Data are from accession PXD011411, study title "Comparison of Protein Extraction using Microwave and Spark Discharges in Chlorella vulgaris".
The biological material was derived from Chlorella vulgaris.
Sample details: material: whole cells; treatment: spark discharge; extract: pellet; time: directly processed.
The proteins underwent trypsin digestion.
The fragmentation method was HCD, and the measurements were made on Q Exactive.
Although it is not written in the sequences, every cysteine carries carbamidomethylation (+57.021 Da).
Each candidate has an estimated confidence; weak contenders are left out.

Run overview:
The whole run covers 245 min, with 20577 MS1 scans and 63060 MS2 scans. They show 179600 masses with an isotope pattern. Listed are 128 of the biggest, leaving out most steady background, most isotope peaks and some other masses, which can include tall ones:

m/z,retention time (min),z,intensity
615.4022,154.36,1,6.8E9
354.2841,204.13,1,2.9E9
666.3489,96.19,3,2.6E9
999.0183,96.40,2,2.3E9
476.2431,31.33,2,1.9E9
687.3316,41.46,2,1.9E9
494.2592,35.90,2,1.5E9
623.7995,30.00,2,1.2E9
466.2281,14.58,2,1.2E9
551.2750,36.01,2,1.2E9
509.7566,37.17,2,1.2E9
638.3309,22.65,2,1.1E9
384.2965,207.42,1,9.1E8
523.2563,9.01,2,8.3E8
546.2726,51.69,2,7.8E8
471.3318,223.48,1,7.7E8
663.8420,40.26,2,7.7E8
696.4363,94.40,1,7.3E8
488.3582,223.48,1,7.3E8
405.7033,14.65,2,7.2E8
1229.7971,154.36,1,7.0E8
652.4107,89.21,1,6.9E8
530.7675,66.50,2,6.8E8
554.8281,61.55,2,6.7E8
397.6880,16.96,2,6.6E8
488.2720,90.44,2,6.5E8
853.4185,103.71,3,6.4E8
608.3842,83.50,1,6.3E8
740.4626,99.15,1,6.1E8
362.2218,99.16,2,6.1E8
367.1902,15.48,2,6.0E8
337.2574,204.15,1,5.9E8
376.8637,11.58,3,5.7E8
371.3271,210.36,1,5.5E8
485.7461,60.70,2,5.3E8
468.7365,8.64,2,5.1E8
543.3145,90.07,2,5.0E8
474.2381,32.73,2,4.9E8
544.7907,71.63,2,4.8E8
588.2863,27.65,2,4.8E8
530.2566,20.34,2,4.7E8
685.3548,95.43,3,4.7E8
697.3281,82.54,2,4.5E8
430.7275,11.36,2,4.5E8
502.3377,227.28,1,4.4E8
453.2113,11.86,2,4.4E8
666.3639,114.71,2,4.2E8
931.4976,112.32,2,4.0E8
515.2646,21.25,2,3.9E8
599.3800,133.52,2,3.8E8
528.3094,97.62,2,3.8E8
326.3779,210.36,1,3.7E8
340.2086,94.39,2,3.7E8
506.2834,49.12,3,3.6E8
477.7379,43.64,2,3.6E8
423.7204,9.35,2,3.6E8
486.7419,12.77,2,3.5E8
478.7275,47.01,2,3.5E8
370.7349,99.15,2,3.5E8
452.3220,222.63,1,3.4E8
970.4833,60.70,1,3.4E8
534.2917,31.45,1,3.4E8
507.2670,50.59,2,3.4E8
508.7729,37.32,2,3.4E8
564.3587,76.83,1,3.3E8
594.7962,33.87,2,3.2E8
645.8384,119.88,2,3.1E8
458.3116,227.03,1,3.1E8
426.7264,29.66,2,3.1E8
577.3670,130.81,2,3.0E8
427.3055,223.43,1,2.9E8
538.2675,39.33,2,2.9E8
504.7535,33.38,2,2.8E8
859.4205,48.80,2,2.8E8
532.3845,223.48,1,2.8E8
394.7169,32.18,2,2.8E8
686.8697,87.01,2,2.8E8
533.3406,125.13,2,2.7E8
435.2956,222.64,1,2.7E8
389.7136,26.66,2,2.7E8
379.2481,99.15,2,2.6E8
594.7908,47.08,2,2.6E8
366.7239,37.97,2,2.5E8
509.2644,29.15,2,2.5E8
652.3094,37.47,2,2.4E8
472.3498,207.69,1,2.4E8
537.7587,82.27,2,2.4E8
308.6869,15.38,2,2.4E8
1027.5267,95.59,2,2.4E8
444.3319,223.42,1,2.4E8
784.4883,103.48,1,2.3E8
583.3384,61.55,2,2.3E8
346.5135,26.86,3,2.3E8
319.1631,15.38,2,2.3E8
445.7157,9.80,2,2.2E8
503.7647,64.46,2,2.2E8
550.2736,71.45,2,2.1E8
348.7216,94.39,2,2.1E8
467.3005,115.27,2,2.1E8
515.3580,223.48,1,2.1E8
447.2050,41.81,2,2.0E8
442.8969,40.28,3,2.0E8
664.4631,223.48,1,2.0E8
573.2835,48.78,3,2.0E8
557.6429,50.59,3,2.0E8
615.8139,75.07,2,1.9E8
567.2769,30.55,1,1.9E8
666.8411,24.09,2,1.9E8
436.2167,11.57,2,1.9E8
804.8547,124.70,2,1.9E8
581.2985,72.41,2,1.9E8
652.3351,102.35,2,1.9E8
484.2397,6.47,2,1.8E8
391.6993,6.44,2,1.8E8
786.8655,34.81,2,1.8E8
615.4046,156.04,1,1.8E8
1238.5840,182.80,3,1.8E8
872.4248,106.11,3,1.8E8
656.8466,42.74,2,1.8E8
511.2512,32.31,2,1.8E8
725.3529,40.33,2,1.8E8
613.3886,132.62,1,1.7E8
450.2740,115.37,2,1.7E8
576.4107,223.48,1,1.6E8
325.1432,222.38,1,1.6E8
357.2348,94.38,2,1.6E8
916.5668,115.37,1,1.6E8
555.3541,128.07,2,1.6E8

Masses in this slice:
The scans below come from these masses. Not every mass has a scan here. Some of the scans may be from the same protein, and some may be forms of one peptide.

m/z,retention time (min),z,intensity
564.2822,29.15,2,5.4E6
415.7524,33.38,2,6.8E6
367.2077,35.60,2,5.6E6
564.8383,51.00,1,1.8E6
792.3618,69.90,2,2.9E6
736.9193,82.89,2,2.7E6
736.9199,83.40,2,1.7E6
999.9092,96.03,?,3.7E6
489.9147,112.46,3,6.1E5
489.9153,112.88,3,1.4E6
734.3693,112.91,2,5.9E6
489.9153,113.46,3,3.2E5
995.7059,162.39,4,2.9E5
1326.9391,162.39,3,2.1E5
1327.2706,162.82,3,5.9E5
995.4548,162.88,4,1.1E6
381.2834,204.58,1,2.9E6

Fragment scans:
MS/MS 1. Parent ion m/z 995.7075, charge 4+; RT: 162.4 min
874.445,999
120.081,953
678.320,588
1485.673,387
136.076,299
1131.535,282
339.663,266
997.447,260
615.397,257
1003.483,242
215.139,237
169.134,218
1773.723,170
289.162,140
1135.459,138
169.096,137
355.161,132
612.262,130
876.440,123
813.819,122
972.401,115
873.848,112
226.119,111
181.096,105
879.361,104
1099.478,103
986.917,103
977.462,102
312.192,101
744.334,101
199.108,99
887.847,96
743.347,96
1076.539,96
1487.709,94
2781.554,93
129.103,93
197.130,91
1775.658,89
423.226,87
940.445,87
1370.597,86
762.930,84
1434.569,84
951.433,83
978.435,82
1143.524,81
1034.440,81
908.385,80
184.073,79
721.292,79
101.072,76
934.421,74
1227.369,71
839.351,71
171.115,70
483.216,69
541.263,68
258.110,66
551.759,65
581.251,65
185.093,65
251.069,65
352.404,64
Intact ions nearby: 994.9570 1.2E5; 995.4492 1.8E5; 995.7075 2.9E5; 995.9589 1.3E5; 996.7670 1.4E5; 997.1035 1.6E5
Peptide call: M[Oxidation]DGTDNEHPDIEAQGFPTLIFFPAGEGAEPVPYEGGR as its M+3 isotope (80%) / MDGTDNEH[Oxidation]PDIEAQGFPTLIFFPAGEGAEPVPYEGGR as its M+3 isotope (10%)
Source protein: Protein disulfide-isomerase (D9Q98_003710, A0A9D4YZ20)
Fragment matches for the first candidate: 101.072 = immonium Q, 120.081 = immonium F, 136.076 = immonium Y, 169.096 = int PA, 169.134 = int PV-CO, 181.096 = int PT-H2O, 197.130 = int PV, 199.108 = int PT, 215.139 = int TL, 226.119 = int PAG, 258.110 = int AGE, 289.162 = y3, 312.192 = int PTL, 339.663 = y6++, 355.161 = int PAGE, 423.226 = int EPVP, 483.216 = int PAGEGA, 678.320 = y6, 721.292 = b13++, 743.347 = y15++, 813.819 = b15++, 874.445 = y8, 1003.483 = y9, 1034.440 = b19-NH3++, 1099.478 = b20++, 1131.535 = y11, 1485.673 = y15, 1773.723 = b16

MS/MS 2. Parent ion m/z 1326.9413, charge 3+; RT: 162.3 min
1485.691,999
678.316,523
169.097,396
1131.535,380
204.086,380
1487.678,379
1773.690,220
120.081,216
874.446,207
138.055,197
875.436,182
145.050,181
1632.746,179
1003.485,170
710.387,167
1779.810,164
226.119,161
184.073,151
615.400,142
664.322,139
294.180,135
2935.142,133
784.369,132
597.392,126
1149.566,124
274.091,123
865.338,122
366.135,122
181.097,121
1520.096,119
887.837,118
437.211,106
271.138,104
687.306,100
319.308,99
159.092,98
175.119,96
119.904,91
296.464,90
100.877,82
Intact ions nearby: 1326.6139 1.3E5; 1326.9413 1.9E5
Peptide call: M[Oxidation]DGTDNEHPDIEAQGFPTLIFFPAGEGAEPVPYEGGR as its M+2 isotope (70%) / MDGTDNEH[Oxidation]PDIEAQGFPTLIFFPAGEGAEPVPYEGGR as its M+2 isotope (15%)
Source protein: Protein disulfide-isomerase (D9Q98_003710, A0A9D4YZ20)
Fragment matches for the first candidate: 120.081 = immonium F, 169.097 = int PA, 175.119 = y1, 226.119 = int PAG, 294.180 = int PVP, 678.316 = y6, 874.446 = y8, 1003.485 = y9, 1131.535 = y11, 1485.691 = y15, 1487.678 = b28++, 1632.746 = y16, 1773.690 = b16, 1779.810 = y17

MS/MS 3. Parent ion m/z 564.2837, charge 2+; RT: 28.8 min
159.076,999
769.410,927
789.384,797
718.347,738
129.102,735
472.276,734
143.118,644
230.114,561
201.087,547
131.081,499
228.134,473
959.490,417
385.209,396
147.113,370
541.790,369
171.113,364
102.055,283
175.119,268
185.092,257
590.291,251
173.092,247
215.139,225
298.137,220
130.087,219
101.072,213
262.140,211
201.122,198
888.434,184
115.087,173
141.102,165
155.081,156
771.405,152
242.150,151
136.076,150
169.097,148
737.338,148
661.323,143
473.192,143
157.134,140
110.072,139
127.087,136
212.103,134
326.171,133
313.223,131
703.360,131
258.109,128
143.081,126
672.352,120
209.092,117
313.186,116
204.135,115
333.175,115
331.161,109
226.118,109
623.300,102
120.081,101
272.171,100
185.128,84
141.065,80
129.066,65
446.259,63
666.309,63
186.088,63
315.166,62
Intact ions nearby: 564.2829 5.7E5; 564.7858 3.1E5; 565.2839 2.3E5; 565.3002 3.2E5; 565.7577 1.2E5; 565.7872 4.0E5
Peptide call: SAAEPAEPLDK (99%)
Source protein: Protein disulfide-isomerase (D9Q98_003710, A0A9D4YZ20)
Fragment matches: 102.055 = immonium E, 129.102 = y1-H2O, 130.087 = y1-NH3, 131.081 = a2, 141.065 = b2-H2O, 147.113 = y1, 159.076 = b2, 212.103 = b3-H2O, 230.114 = b3, 262.140 = y2, 298.137 = int AEP, 326.171 = int PLD, 385.209 = y7++, 472.276 = y4, 623.300 = int PAEPLD, 672.352 = y6, 769.410 = y7

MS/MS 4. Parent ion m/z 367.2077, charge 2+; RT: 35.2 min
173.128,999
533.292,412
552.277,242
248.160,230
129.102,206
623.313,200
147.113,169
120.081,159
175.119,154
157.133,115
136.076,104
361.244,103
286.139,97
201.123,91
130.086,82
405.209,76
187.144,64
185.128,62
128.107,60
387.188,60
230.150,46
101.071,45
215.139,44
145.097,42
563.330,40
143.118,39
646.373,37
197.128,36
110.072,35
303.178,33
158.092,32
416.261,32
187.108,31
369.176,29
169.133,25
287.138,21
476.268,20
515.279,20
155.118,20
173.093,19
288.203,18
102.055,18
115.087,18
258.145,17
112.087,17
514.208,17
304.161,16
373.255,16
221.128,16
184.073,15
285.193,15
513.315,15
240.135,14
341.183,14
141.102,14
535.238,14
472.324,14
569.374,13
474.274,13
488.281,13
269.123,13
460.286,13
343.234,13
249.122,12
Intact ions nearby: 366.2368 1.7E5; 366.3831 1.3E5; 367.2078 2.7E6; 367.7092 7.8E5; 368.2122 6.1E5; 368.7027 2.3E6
Peptide call: SLGDLTK (99%)
Source protein: Protein disulfide-isomerase (D9Q98_003710, A0A9D4YZ20)
Fragment matches: 129.102 = y1-H2O, 130.086 = y1-NH3, 147.113 = y1, 173.128 = a2, 187.144 = int LT-CO, 197.128 = int LT-H2O, 201.123 = b2, 215.139 = int LT, 230.150 = a3, 240.135 = b3-H2O, 248.160 = y2, 258.145 = b3, 286.139 = int LGD, 343.234 = y3-H2O, 361.244 = y3, 387.188 = int GDLT, 476.268 = y4, 515.279 = y5-H2O, 533.292 = y5, 646.373 = y6

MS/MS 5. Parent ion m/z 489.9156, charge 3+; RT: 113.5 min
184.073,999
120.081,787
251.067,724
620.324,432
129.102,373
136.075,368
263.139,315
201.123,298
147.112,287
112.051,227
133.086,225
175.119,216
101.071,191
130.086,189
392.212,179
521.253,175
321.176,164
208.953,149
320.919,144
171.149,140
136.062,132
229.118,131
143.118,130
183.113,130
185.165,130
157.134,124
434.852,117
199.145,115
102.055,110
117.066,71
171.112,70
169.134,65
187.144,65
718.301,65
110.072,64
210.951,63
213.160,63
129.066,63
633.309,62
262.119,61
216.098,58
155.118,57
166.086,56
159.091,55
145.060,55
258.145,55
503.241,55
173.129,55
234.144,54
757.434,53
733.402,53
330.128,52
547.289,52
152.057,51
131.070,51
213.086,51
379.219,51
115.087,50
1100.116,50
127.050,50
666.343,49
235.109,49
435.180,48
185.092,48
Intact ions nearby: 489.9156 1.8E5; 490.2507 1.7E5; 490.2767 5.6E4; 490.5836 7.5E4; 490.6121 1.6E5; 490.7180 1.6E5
Peptide call: GSDLFNTLVEASSK (98%)
Source protein: Protein disulfide-isomerase (D9Q98_003710, A0A9D4YZ20)
Fragment matches: 102.055 = immonium E, 117.066 = a2, 120.081 = immonium F, 127.050 = b2-H2O, 129.102 = y1-H2O, 130.086 = y1-NH3, 145.060 = b2, 147.112 = y1, 234.144 = y2, 321.176 = y3, 392.212 = y4, 503.241 = y5-H2O, 521.253 = y5, 620.324 = y6, 718.301 = b7-NH3, 733.402 = y7

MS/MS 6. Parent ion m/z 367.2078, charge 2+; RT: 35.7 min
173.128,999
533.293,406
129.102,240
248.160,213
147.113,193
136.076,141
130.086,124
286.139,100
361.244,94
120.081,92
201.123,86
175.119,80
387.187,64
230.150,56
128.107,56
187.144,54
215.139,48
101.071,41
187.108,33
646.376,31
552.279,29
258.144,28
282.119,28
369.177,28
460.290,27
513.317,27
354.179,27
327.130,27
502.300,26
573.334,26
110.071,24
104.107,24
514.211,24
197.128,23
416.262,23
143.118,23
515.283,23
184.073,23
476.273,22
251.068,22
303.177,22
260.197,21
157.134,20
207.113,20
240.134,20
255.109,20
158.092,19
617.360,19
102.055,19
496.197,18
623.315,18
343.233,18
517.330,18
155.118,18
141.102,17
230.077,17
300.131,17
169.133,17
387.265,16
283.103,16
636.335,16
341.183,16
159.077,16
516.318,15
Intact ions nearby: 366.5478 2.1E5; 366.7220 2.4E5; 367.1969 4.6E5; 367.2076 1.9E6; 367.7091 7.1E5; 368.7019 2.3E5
Same precursor as scan 4. Shared peaks include scan 4's b2, b3, y1, y2, y3, y4, y5 and y6.
Peptide call: SLGDLTK (99%)
Source protein: Protein disulfide-isomerase (D9Q98_003710, A0A9D4YZ20)
Fragment matches: 129.102 = y1-H2O, 130.086 = y1-NH3, 147.113 = y1, 173.128 = a2, 187.144 = int LT-CO, 197.128 = int LT-H2O, 201.123 = b2, 215.139 = int LT, 230.150 = a3, 240.134 = b3-H2O, 248.160 = y2, 258.144 = b3, 286.139 = int LGD, 343.233 = y3-H2O, 361.244 = y3, 387.187 = int GDLT, 476.273 = y4, 515.283 = y5-H2O, 533.293 = y5, 646.376 = y6

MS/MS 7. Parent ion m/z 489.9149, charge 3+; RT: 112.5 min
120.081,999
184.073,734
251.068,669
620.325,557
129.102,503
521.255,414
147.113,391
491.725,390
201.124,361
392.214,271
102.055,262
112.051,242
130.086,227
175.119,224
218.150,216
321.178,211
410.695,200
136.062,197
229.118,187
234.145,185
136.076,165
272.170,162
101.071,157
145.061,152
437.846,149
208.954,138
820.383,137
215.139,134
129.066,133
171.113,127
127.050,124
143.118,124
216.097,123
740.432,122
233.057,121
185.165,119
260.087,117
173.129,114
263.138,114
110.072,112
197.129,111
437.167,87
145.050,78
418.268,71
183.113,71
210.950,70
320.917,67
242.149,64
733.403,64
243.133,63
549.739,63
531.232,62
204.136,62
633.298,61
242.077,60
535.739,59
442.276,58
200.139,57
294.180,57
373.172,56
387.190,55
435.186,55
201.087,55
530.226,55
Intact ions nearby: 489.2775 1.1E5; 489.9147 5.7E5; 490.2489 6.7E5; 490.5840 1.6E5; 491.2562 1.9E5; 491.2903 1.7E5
The same precursor as scan 5. The peaks in common include scan 5's b2, y1, y2, y3, y4, y5, y6 and y7.
Peptide call: GSDLFNTLVEASSK (99%)
Source protein: Protein disulfide-isomerase (D9Q98_003710, A0A9D4YZ20)
Fragment matches: 102.055 = immonium E, 120.081 = immonium F, 127.050 = b2-H2O, 129.102 = y1-H2O, 130.086 = y1-NH3, 145.061 = b2, 147.113 = y1, 234.145 = y2, 242.077 = b3-H2O, 260.087 = b3, 321.178 = y3, 373.172 = b4, 387.190 = int VEAS, 392.214 = y4, 521.255 = y5, 620.325 = y6, 733.403 = y7

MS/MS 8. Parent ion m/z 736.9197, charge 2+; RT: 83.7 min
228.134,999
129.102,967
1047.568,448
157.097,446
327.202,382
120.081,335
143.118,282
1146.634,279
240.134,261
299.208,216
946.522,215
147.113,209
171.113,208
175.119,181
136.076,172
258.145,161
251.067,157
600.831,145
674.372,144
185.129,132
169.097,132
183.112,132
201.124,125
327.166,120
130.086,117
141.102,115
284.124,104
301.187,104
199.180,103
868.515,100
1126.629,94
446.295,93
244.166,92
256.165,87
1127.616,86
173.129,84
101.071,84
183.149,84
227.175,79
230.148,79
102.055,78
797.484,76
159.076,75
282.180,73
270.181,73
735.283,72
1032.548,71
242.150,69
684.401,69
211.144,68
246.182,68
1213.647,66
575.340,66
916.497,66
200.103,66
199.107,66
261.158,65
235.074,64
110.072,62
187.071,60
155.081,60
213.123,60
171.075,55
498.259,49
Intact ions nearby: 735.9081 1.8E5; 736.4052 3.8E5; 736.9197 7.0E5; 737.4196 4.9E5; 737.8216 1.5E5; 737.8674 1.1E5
Peptide call: GVAVVTGNTVESIVK (99%)
Source protein: Protein disulfide-isomerase (D9Q98_003710, A0A9D4YZ20)
Fragment matches: 102.055 = immonium E, 129.102 = a2, 130.086 = y1-NH3, 143.118 = int VA-CO, 147.113 = y1, 157.097 = b2, 159.076 = int TG, 171.113 = int VA, 173.129 = int VT-CO, 183.112 = int VT-H2O, 201.124 = int VT, 228.134 = b3, 240.134 = int VTG-H2O, 246.182 = y2, 258.145 = int VTG, 270.181 = int VAV, 299.208 = a4, 327.202 = b4, 446.295 = y4, 575.340 = y5, 946.522 = y9, 1047.568 = y10, 1146.634 = y11

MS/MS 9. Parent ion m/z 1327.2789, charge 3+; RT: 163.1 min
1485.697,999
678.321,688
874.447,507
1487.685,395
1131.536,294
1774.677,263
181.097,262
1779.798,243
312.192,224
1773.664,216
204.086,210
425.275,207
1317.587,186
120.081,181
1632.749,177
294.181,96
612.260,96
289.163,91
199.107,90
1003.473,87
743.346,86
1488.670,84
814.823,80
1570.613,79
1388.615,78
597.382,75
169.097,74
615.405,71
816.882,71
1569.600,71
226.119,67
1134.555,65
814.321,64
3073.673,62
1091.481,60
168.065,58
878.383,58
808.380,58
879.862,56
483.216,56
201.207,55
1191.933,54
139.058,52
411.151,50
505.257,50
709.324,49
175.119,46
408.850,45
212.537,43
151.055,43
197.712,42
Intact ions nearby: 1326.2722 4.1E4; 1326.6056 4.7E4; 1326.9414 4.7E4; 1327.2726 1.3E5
Peptide call: M[Oxidation]DGTDNEHPDIEAQGFPTLIFFPAGEGAEPVPYEGGR as its M+3 isotope (60%) / MDGTDNEH[Oxidation]PDIEAQGFPTLIFFPAGEGAEPVPYEGGR as its M+3 isotope (25%)
Source protein: Protein disulfide-isomerase (D9Q98_003710, A0A9D4YZ20)
Fragment matches for the first candidate: 120.081 = immonium F, 169.097 = int PA, 175.119 = y1, 181.097 = int PT-H2O, 199.107 = int PT, 226.119 = int PAG, 289.163 = y3, 294.181 = int PVP, 312.192 = int PTL, 425.275 = int PTLI, 483.216 = int PAGEGA, 678.321 = y6, 743.346 = y15++, 808.380 = y16-NH3++, 816.882 = y16++, 874.447 = y8, 1003.473 = y9, 1131.536 = y11, 1317.587 = y13, 1388.615 = y14, 1485.697 = y15, 1487.685 = b28++, 1569.600 = b14, 1570.613 = b14 iso1, 1632.749 = y16, 1773.664 = b16, 1774.677 = b16 iso1, 1779.798 = y17

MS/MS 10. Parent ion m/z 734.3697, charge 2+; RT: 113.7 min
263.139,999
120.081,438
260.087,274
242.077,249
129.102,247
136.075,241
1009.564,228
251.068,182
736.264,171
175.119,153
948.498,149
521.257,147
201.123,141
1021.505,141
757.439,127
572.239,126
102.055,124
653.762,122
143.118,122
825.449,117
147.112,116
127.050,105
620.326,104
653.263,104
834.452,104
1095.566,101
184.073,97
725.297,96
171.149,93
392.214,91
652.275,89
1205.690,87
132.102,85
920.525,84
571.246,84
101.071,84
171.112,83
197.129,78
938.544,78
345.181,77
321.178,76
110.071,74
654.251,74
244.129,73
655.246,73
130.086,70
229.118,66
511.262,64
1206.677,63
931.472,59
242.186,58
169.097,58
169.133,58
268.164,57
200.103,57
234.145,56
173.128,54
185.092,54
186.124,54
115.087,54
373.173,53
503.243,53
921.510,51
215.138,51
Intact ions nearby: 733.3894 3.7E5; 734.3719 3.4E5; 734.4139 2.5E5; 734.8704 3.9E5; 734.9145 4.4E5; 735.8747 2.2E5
The same neutral mass as scan 5, in a different charge state and at about the same time. Recurring here: that scan's y1, y2, y3, y4, y5 and y6.
Peptide call: GSDLFNTLVEASSK (99%)
Source protein: Protein disulfide-isomerase (D9Q98_003710, A0A9D4YZ20)
Fragment matches: 102.055 = immonium E, 120.081 = immonium F, 127.050 = b2-H2O, 129.102 = y1-H2O, 130.086 = y1-NH3, 147.112 = y1, 234.145 = y2, 242.077 = b3-H2O, 260.087 = b3, 321.178 = y3, 373.173 = b4, 392.214 = y4, 503.243 = y5-H2O, 521.257 = y5, 620.326 = y6, 834.452 = y8, 931.472 = y9-NH3, 948.498 = y9, 1095.566 = y10

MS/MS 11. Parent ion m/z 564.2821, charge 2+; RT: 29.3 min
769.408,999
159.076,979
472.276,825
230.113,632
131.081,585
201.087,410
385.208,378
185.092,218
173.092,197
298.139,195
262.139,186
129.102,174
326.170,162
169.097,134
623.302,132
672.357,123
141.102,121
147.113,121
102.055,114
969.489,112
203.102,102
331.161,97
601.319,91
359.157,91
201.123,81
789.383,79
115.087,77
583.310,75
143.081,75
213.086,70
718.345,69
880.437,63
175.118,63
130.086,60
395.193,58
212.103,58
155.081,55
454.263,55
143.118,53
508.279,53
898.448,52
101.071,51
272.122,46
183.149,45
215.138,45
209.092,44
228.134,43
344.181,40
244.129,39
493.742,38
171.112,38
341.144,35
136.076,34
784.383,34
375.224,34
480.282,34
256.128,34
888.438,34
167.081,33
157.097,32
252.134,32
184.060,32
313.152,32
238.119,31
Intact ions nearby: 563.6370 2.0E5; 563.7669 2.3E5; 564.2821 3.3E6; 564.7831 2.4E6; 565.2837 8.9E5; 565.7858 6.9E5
The same precursor as scan 3. The peaks in common include that scan's b2, b3, y1, y2, y4, y6, y7 and y7++.
Peptide call: SAAEPAEPLDK (99%)
Source protein: Protein disulfide-isomerase (D9Q98_003710, A0A9D4YZ20)
Fragment matches: 102.055 = immonium E, 115.087 = int AA-CO, 129.102 = y1-H2O, 130.086 = y1-NH3, 131.081 = a2, 141.102 = int PA-CO, 143.081 = int AA, 147.113 = y1, 159.076 = b2, 169.097 = int PA, 173.092 = int AE-CO, 201.087 = int AE, 212.103 = b3-H2O, 230.113 = b3, 244.129 = y2-H2O, 262.139 = y2, 272.122 = int AAE, 298.139 = int AEP, 326.170 = int PLD, 331.161 = a4, 341.144 = b4-H2O, 359.157 = b4, 375.224 = y3, 385.208 = y7++, 395.193 = int PAEP, 454.263 = y4-H2O, 472.276 = y4, 508.279 = int PAEPL, 583.310 = y5-H2O, 601.319 = y5, 623.302 = int PAEPLD, 672.357 = y6, 769.408 = y7, 880.437 = y8-H2O, 898.448 = y8, 969.489 = y9

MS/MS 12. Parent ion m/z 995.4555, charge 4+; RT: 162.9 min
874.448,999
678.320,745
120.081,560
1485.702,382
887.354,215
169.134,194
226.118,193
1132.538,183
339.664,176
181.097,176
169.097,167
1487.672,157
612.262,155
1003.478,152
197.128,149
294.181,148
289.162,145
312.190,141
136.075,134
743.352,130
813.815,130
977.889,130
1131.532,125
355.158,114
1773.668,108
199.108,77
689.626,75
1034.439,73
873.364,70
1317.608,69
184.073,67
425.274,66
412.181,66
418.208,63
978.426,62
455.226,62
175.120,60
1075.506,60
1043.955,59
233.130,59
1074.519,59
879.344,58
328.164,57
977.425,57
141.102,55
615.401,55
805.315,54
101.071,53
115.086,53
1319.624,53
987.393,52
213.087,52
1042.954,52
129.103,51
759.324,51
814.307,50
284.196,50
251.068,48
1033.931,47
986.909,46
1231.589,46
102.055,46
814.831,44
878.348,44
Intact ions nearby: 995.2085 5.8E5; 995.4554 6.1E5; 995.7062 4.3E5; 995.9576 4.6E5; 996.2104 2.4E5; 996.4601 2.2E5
Peptide call: M[Oxidation]DGTDNEHPDIEAQGFPTLIFFPAGEGAEPVPYEGGR as its M+2 isotope (80%) / MDGTDNEH[Oxidation]PDIEAQGFPTLIFFPAGEGAEPVPYEGGR as its M+2 isotope (5%)
Source protein: Protein disulfide-isomerase (D9Q98_003710, A0A9D4YZ20)
Fragment matches for the first candidate: 101.071 = immonium Q, 102.055 = immonium E, 120.081 = immonium F, 136.075 = immonium Y, 141.102 = int PA-CO, 169.097 = int PA, 169.134 = int PV-CO, 175.120 = y1, 181.097 = int PT-H2O, 197.128 = int PV, 199.108 = int PT, 213.087 = int PD, 226.118 = int PAG, 289.162 = y3, 294.181 = int PVP, 312.190 = int PTL, 339.664 = y6++, 412.181 = int PAGEG, 418.208 = y4, 425.274 = int PTLI, 678.320 = y6, 743.352 = y15++, 805.315 = b15-NH3++, 813.815 = b15++, 874.448 = y8, 878.348 = b16-H2O++, 887.354 = b16++, 977.889 = b18-NH3++, 1003.478 = y9, 1033.931 = b19-H2O++, 1034.439 = b19-NH3++, 1042.954 = b19++, 1074.519 = y10, 1131.532 = y11, 1132.538 = y11 iso1, 1317.608 = y13, 1485.702 = y15, 1487.672 = b28++, 1773.668 = b16

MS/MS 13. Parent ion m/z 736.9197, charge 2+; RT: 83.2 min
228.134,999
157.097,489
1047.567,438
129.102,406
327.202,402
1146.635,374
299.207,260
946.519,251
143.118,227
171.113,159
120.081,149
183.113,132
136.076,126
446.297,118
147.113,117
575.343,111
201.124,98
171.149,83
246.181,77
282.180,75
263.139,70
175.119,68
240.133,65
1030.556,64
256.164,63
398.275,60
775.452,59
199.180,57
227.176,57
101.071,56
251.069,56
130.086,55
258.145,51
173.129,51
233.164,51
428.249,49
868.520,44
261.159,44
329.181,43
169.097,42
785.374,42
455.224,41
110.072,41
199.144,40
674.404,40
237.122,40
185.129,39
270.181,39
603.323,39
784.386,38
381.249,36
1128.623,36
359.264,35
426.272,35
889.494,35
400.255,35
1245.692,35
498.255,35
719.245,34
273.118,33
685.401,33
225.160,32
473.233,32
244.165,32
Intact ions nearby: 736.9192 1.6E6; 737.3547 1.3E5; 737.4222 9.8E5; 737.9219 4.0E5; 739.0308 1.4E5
Same precursor as scan 8. The peaks in common include that scan's b4, y1, y2, y4, y5, y9, y10 and y11.
Peptide call: GVAVVTGNTVESIVK (99%)
Source protein: Protein disulfide-isomerase (D9Q98_003710, A0A9D4YZ20)
Fragment matches: 129.102 = a2, 130.086 = y1-NH3, 143.118 = int VA-CO, 147.113 = y1, 157.097 = b2, 171.113 = int VA, 171.149 = int VV-CO, 173.129 = int VT-CO, 183.113 = int VT-H2O, 199.144 = int VV, 201.124 = int VT, 228.134 = b3, 240.133 = int VTG-H2O, 246.181 = y2, 258.145 = int VTG, 270.181 = int VAV, 273.118 = int TGN, 299.207 = a4, 327.202 = b4, 359.264 = y3, 398.275 = a5, 426.272 = b5, 446.297 = y4, 575.343 = y5, 674.404 = y6, 775.452 = y7, 889.494 = y8, 946.519 = y9, 1047.567 = y10, 1128.623 = y11-H2O, 1146.635 = y11

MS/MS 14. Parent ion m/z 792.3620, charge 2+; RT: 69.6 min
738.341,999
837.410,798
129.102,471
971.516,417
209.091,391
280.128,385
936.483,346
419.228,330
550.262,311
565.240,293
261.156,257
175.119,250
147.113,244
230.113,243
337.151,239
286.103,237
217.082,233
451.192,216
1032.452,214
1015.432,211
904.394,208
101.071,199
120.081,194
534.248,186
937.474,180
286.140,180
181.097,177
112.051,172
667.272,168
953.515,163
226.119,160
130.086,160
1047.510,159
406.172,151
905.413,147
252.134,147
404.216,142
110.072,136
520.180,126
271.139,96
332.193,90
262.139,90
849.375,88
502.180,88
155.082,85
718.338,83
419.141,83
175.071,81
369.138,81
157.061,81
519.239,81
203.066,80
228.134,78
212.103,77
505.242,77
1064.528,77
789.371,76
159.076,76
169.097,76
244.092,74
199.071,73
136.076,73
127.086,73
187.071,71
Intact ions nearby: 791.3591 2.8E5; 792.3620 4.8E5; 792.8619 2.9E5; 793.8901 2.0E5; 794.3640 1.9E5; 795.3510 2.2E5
Peptide call: DSTDTQVVGFDSAGGK (99%)
Source protein: Protein disulfide-isomerase (D9Q98_003710, A0A9D4YZ20)
Fragment matches: 101.071 = immonium Q, 120.081 = immonium F, 129.102 = y1-H2O, 130.086 = y1-NH3, 147.113 = y1, 175.071 = a2, 203.066 = b2, 261.156 = y3, 286.103 = b3-H2O, 332.193 = y4, 419.141 = b4, 419.228 = y5, 502.180 = b5-H2O, 534.248 = y6, 738.341 = y8, 837.410 = y9, 936.483 = y10, 1047.510 = y11-NH3, 1064.528 = y11

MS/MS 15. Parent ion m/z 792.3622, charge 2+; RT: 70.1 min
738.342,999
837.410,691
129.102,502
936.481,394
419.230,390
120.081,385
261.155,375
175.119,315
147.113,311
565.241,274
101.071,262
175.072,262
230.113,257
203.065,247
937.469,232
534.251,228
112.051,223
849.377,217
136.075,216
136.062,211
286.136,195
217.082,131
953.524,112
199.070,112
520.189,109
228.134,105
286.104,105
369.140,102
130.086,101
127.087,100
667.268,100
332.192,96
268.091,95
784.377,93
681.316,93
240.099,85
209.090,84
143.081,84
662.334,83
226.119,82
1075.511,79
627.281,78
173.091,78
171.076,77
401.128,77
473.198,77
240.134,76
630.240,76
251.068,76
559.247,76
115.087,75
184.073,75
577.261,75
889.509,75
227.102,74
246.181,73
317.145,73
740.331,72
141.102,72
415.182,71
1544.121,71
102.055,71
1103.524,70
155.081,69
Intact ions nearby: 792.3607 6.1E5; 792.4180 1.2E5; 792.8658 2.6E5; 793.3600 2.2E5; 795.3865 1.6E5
Same precursor as scan 14. The peaks in common include scan 14's y1, y3, y4, y5, y6, y8, y9 and y10.
Peptide call: DSTDTQVVGFDSAGGK (99%)
Source protein: Protein disulfide-isomerase (D9Q98_003710, A0A9D4YZ20)
Fragment matches: 101.071 = immonium Q, 120.081 = immonium F, 129.102 = y1-H2O, 130.086 = y1-NH3, 147.113 = y1, 175.072 = a2, 199.070 = int TD-H2O, 203.065 = b2, 217.082 = int TD, 228.134 = int QV, 230.113 = int TQ, 261.155 = y3, 286.104 = b3-H2O, 332.192 = y4, 401.128 = b4-H2O, 419.230 = y5, 520.189 = b5, 534.251 = y6, 630.240 = b6-H2O, 681.316 = y7, 738.342 = y8, 837.410 = y9, 936.481 = y10

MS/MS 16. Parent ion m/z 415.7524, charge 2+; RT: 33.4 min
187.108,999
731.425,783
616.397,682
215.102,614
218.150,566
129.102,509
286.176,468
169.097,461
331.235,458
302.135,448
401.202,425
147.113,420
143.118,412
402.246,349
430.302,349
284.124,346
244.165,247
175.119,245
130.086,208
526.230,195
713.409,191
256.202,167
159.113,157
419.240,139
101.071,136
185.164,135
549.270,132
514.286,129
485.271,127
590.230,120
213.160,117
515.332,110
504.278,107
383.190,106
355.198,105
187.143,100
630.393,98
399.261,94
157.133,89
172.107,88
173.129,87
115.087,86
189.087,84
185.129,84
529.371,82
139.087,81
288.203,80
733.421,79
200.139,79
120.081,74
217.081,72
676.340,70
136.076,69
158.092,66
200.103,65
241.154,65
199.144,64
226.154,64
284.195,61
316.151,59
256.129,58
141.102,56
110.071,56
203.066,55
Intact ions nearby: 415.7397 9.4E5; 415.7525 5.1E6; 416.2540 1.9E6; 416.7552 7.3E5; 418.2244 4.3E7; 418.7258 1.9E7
Peptide call: VDSVVIAK (99%)
Source protein: Protein disulfide-isomerase (D9Q98_003710, A0A9D4YZ20)
Fragment matches: 129.102 = y1-H2O, 130.086 = y1-NH3, 147.113 = y1, 157.133 = int IA-CO, 185.129 = int IA, 185.164 = int VI-CO, 187.108 = a2, 199.144 = int VV, 200.139 = y2-H2O, 203.066 = int DS, 213.160 = int VI, 215.102 = b2, 218.150 = y2, 284.124 = b3-H2O, 284.195 = int VIA, 286.176 = int SVV, 302.135 = b3, 331.235 = y3, 383.190 = b4-H2O, 399.261 = int SVVI, 401.202 = b4, 430.302 = y4, 529.371 = y5, 616.397 = y6, 731.425 = y7

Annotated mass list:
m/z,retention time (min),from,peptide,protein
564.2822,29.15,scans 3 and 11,SAAEPAEPLDK,Protein disulfide-isomerase (A0A9D4YZ20)
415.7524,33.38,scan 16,VDSVVIAK,Protein disulfide-isomerase (A0A9D4YZ20)
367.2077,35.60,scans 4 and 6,SLGDLTK,Protein disulfide-isomerase (A0A9D4YZ20)
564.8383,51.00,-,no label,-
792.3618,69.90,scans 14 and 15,DSTDTQVVGFDSAGGK,Protein disulfide-isomerase (A0A9D4YZ20)
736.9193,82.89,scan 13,GVAVVTGNTVESIVK,Protein disulfide-isomerase (A0A9D4YZ20)
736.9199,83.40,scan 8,GVAVVTGNTVESIVK,Protein disulfide-isomerase (A0A9D4YZ20)
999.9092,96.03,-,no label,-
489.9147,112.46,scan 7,GSDLFNTLVEASSK,Protein disulfide-isomerase (A0A9D4YZ20)
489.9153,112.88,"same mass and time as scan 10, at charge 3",GSDLFNTLVEASSK,Protein disulfide-isomerase (A0A9D4YZ20)
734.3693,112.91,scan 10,GSDLFNTLVEASSK,Protein disulfide-isomerase (A0A9D4YZ20)
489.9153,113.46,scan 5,GSDLFNTLVEASSK,Protein disulfide-isomerase (A0A9D4YZ20)
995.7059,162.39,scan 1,M[Oxidation]DGTDNEHPDIEAQGFPTLIFFPAGEGAEPVPYEGGR as its M+3 isotope (site uncertain),Protein disulfide-isomerase (A0A9D4YZ20)
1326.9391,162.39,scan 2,M[Oxidation]DGTDNEHPDIEAQGFPTLIFFPAGEGAEPVPYEGGR as its M+2 isotope (site uncertain),Protein disulfide-isomerase (A0A9D4YZ20)
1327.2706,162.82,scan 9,M[Oxidation]DGTDNEHPDIEAQGFPTLIFFPAGEGAEPVPYEGGR as its M+3 isotope (site uncertain),Protein disulfide-isomerase (A0A9D4YZ20)
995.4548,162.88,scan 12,M[Oxidation]DGTDNEHPDIEAQGFPTLIFFPAGEGAEPVPYEGGR as its M+2 isotope (site uncertain),Protein disulfide-isomerase (A0A9D4YZ20)
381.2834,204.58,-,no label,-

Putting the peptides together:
- Scans 1, 2, 3, 4, 5, 6, 7, 8, 9, 10, 11, 12, 13, 14, 15 and 16: 7 peptides of Protein disulfide-isomerase (D9Q98_003710, A0A9D4YZ20). These scans cover residues 279-292, 321-336, 367-392 and 427-478 of its 520 residues.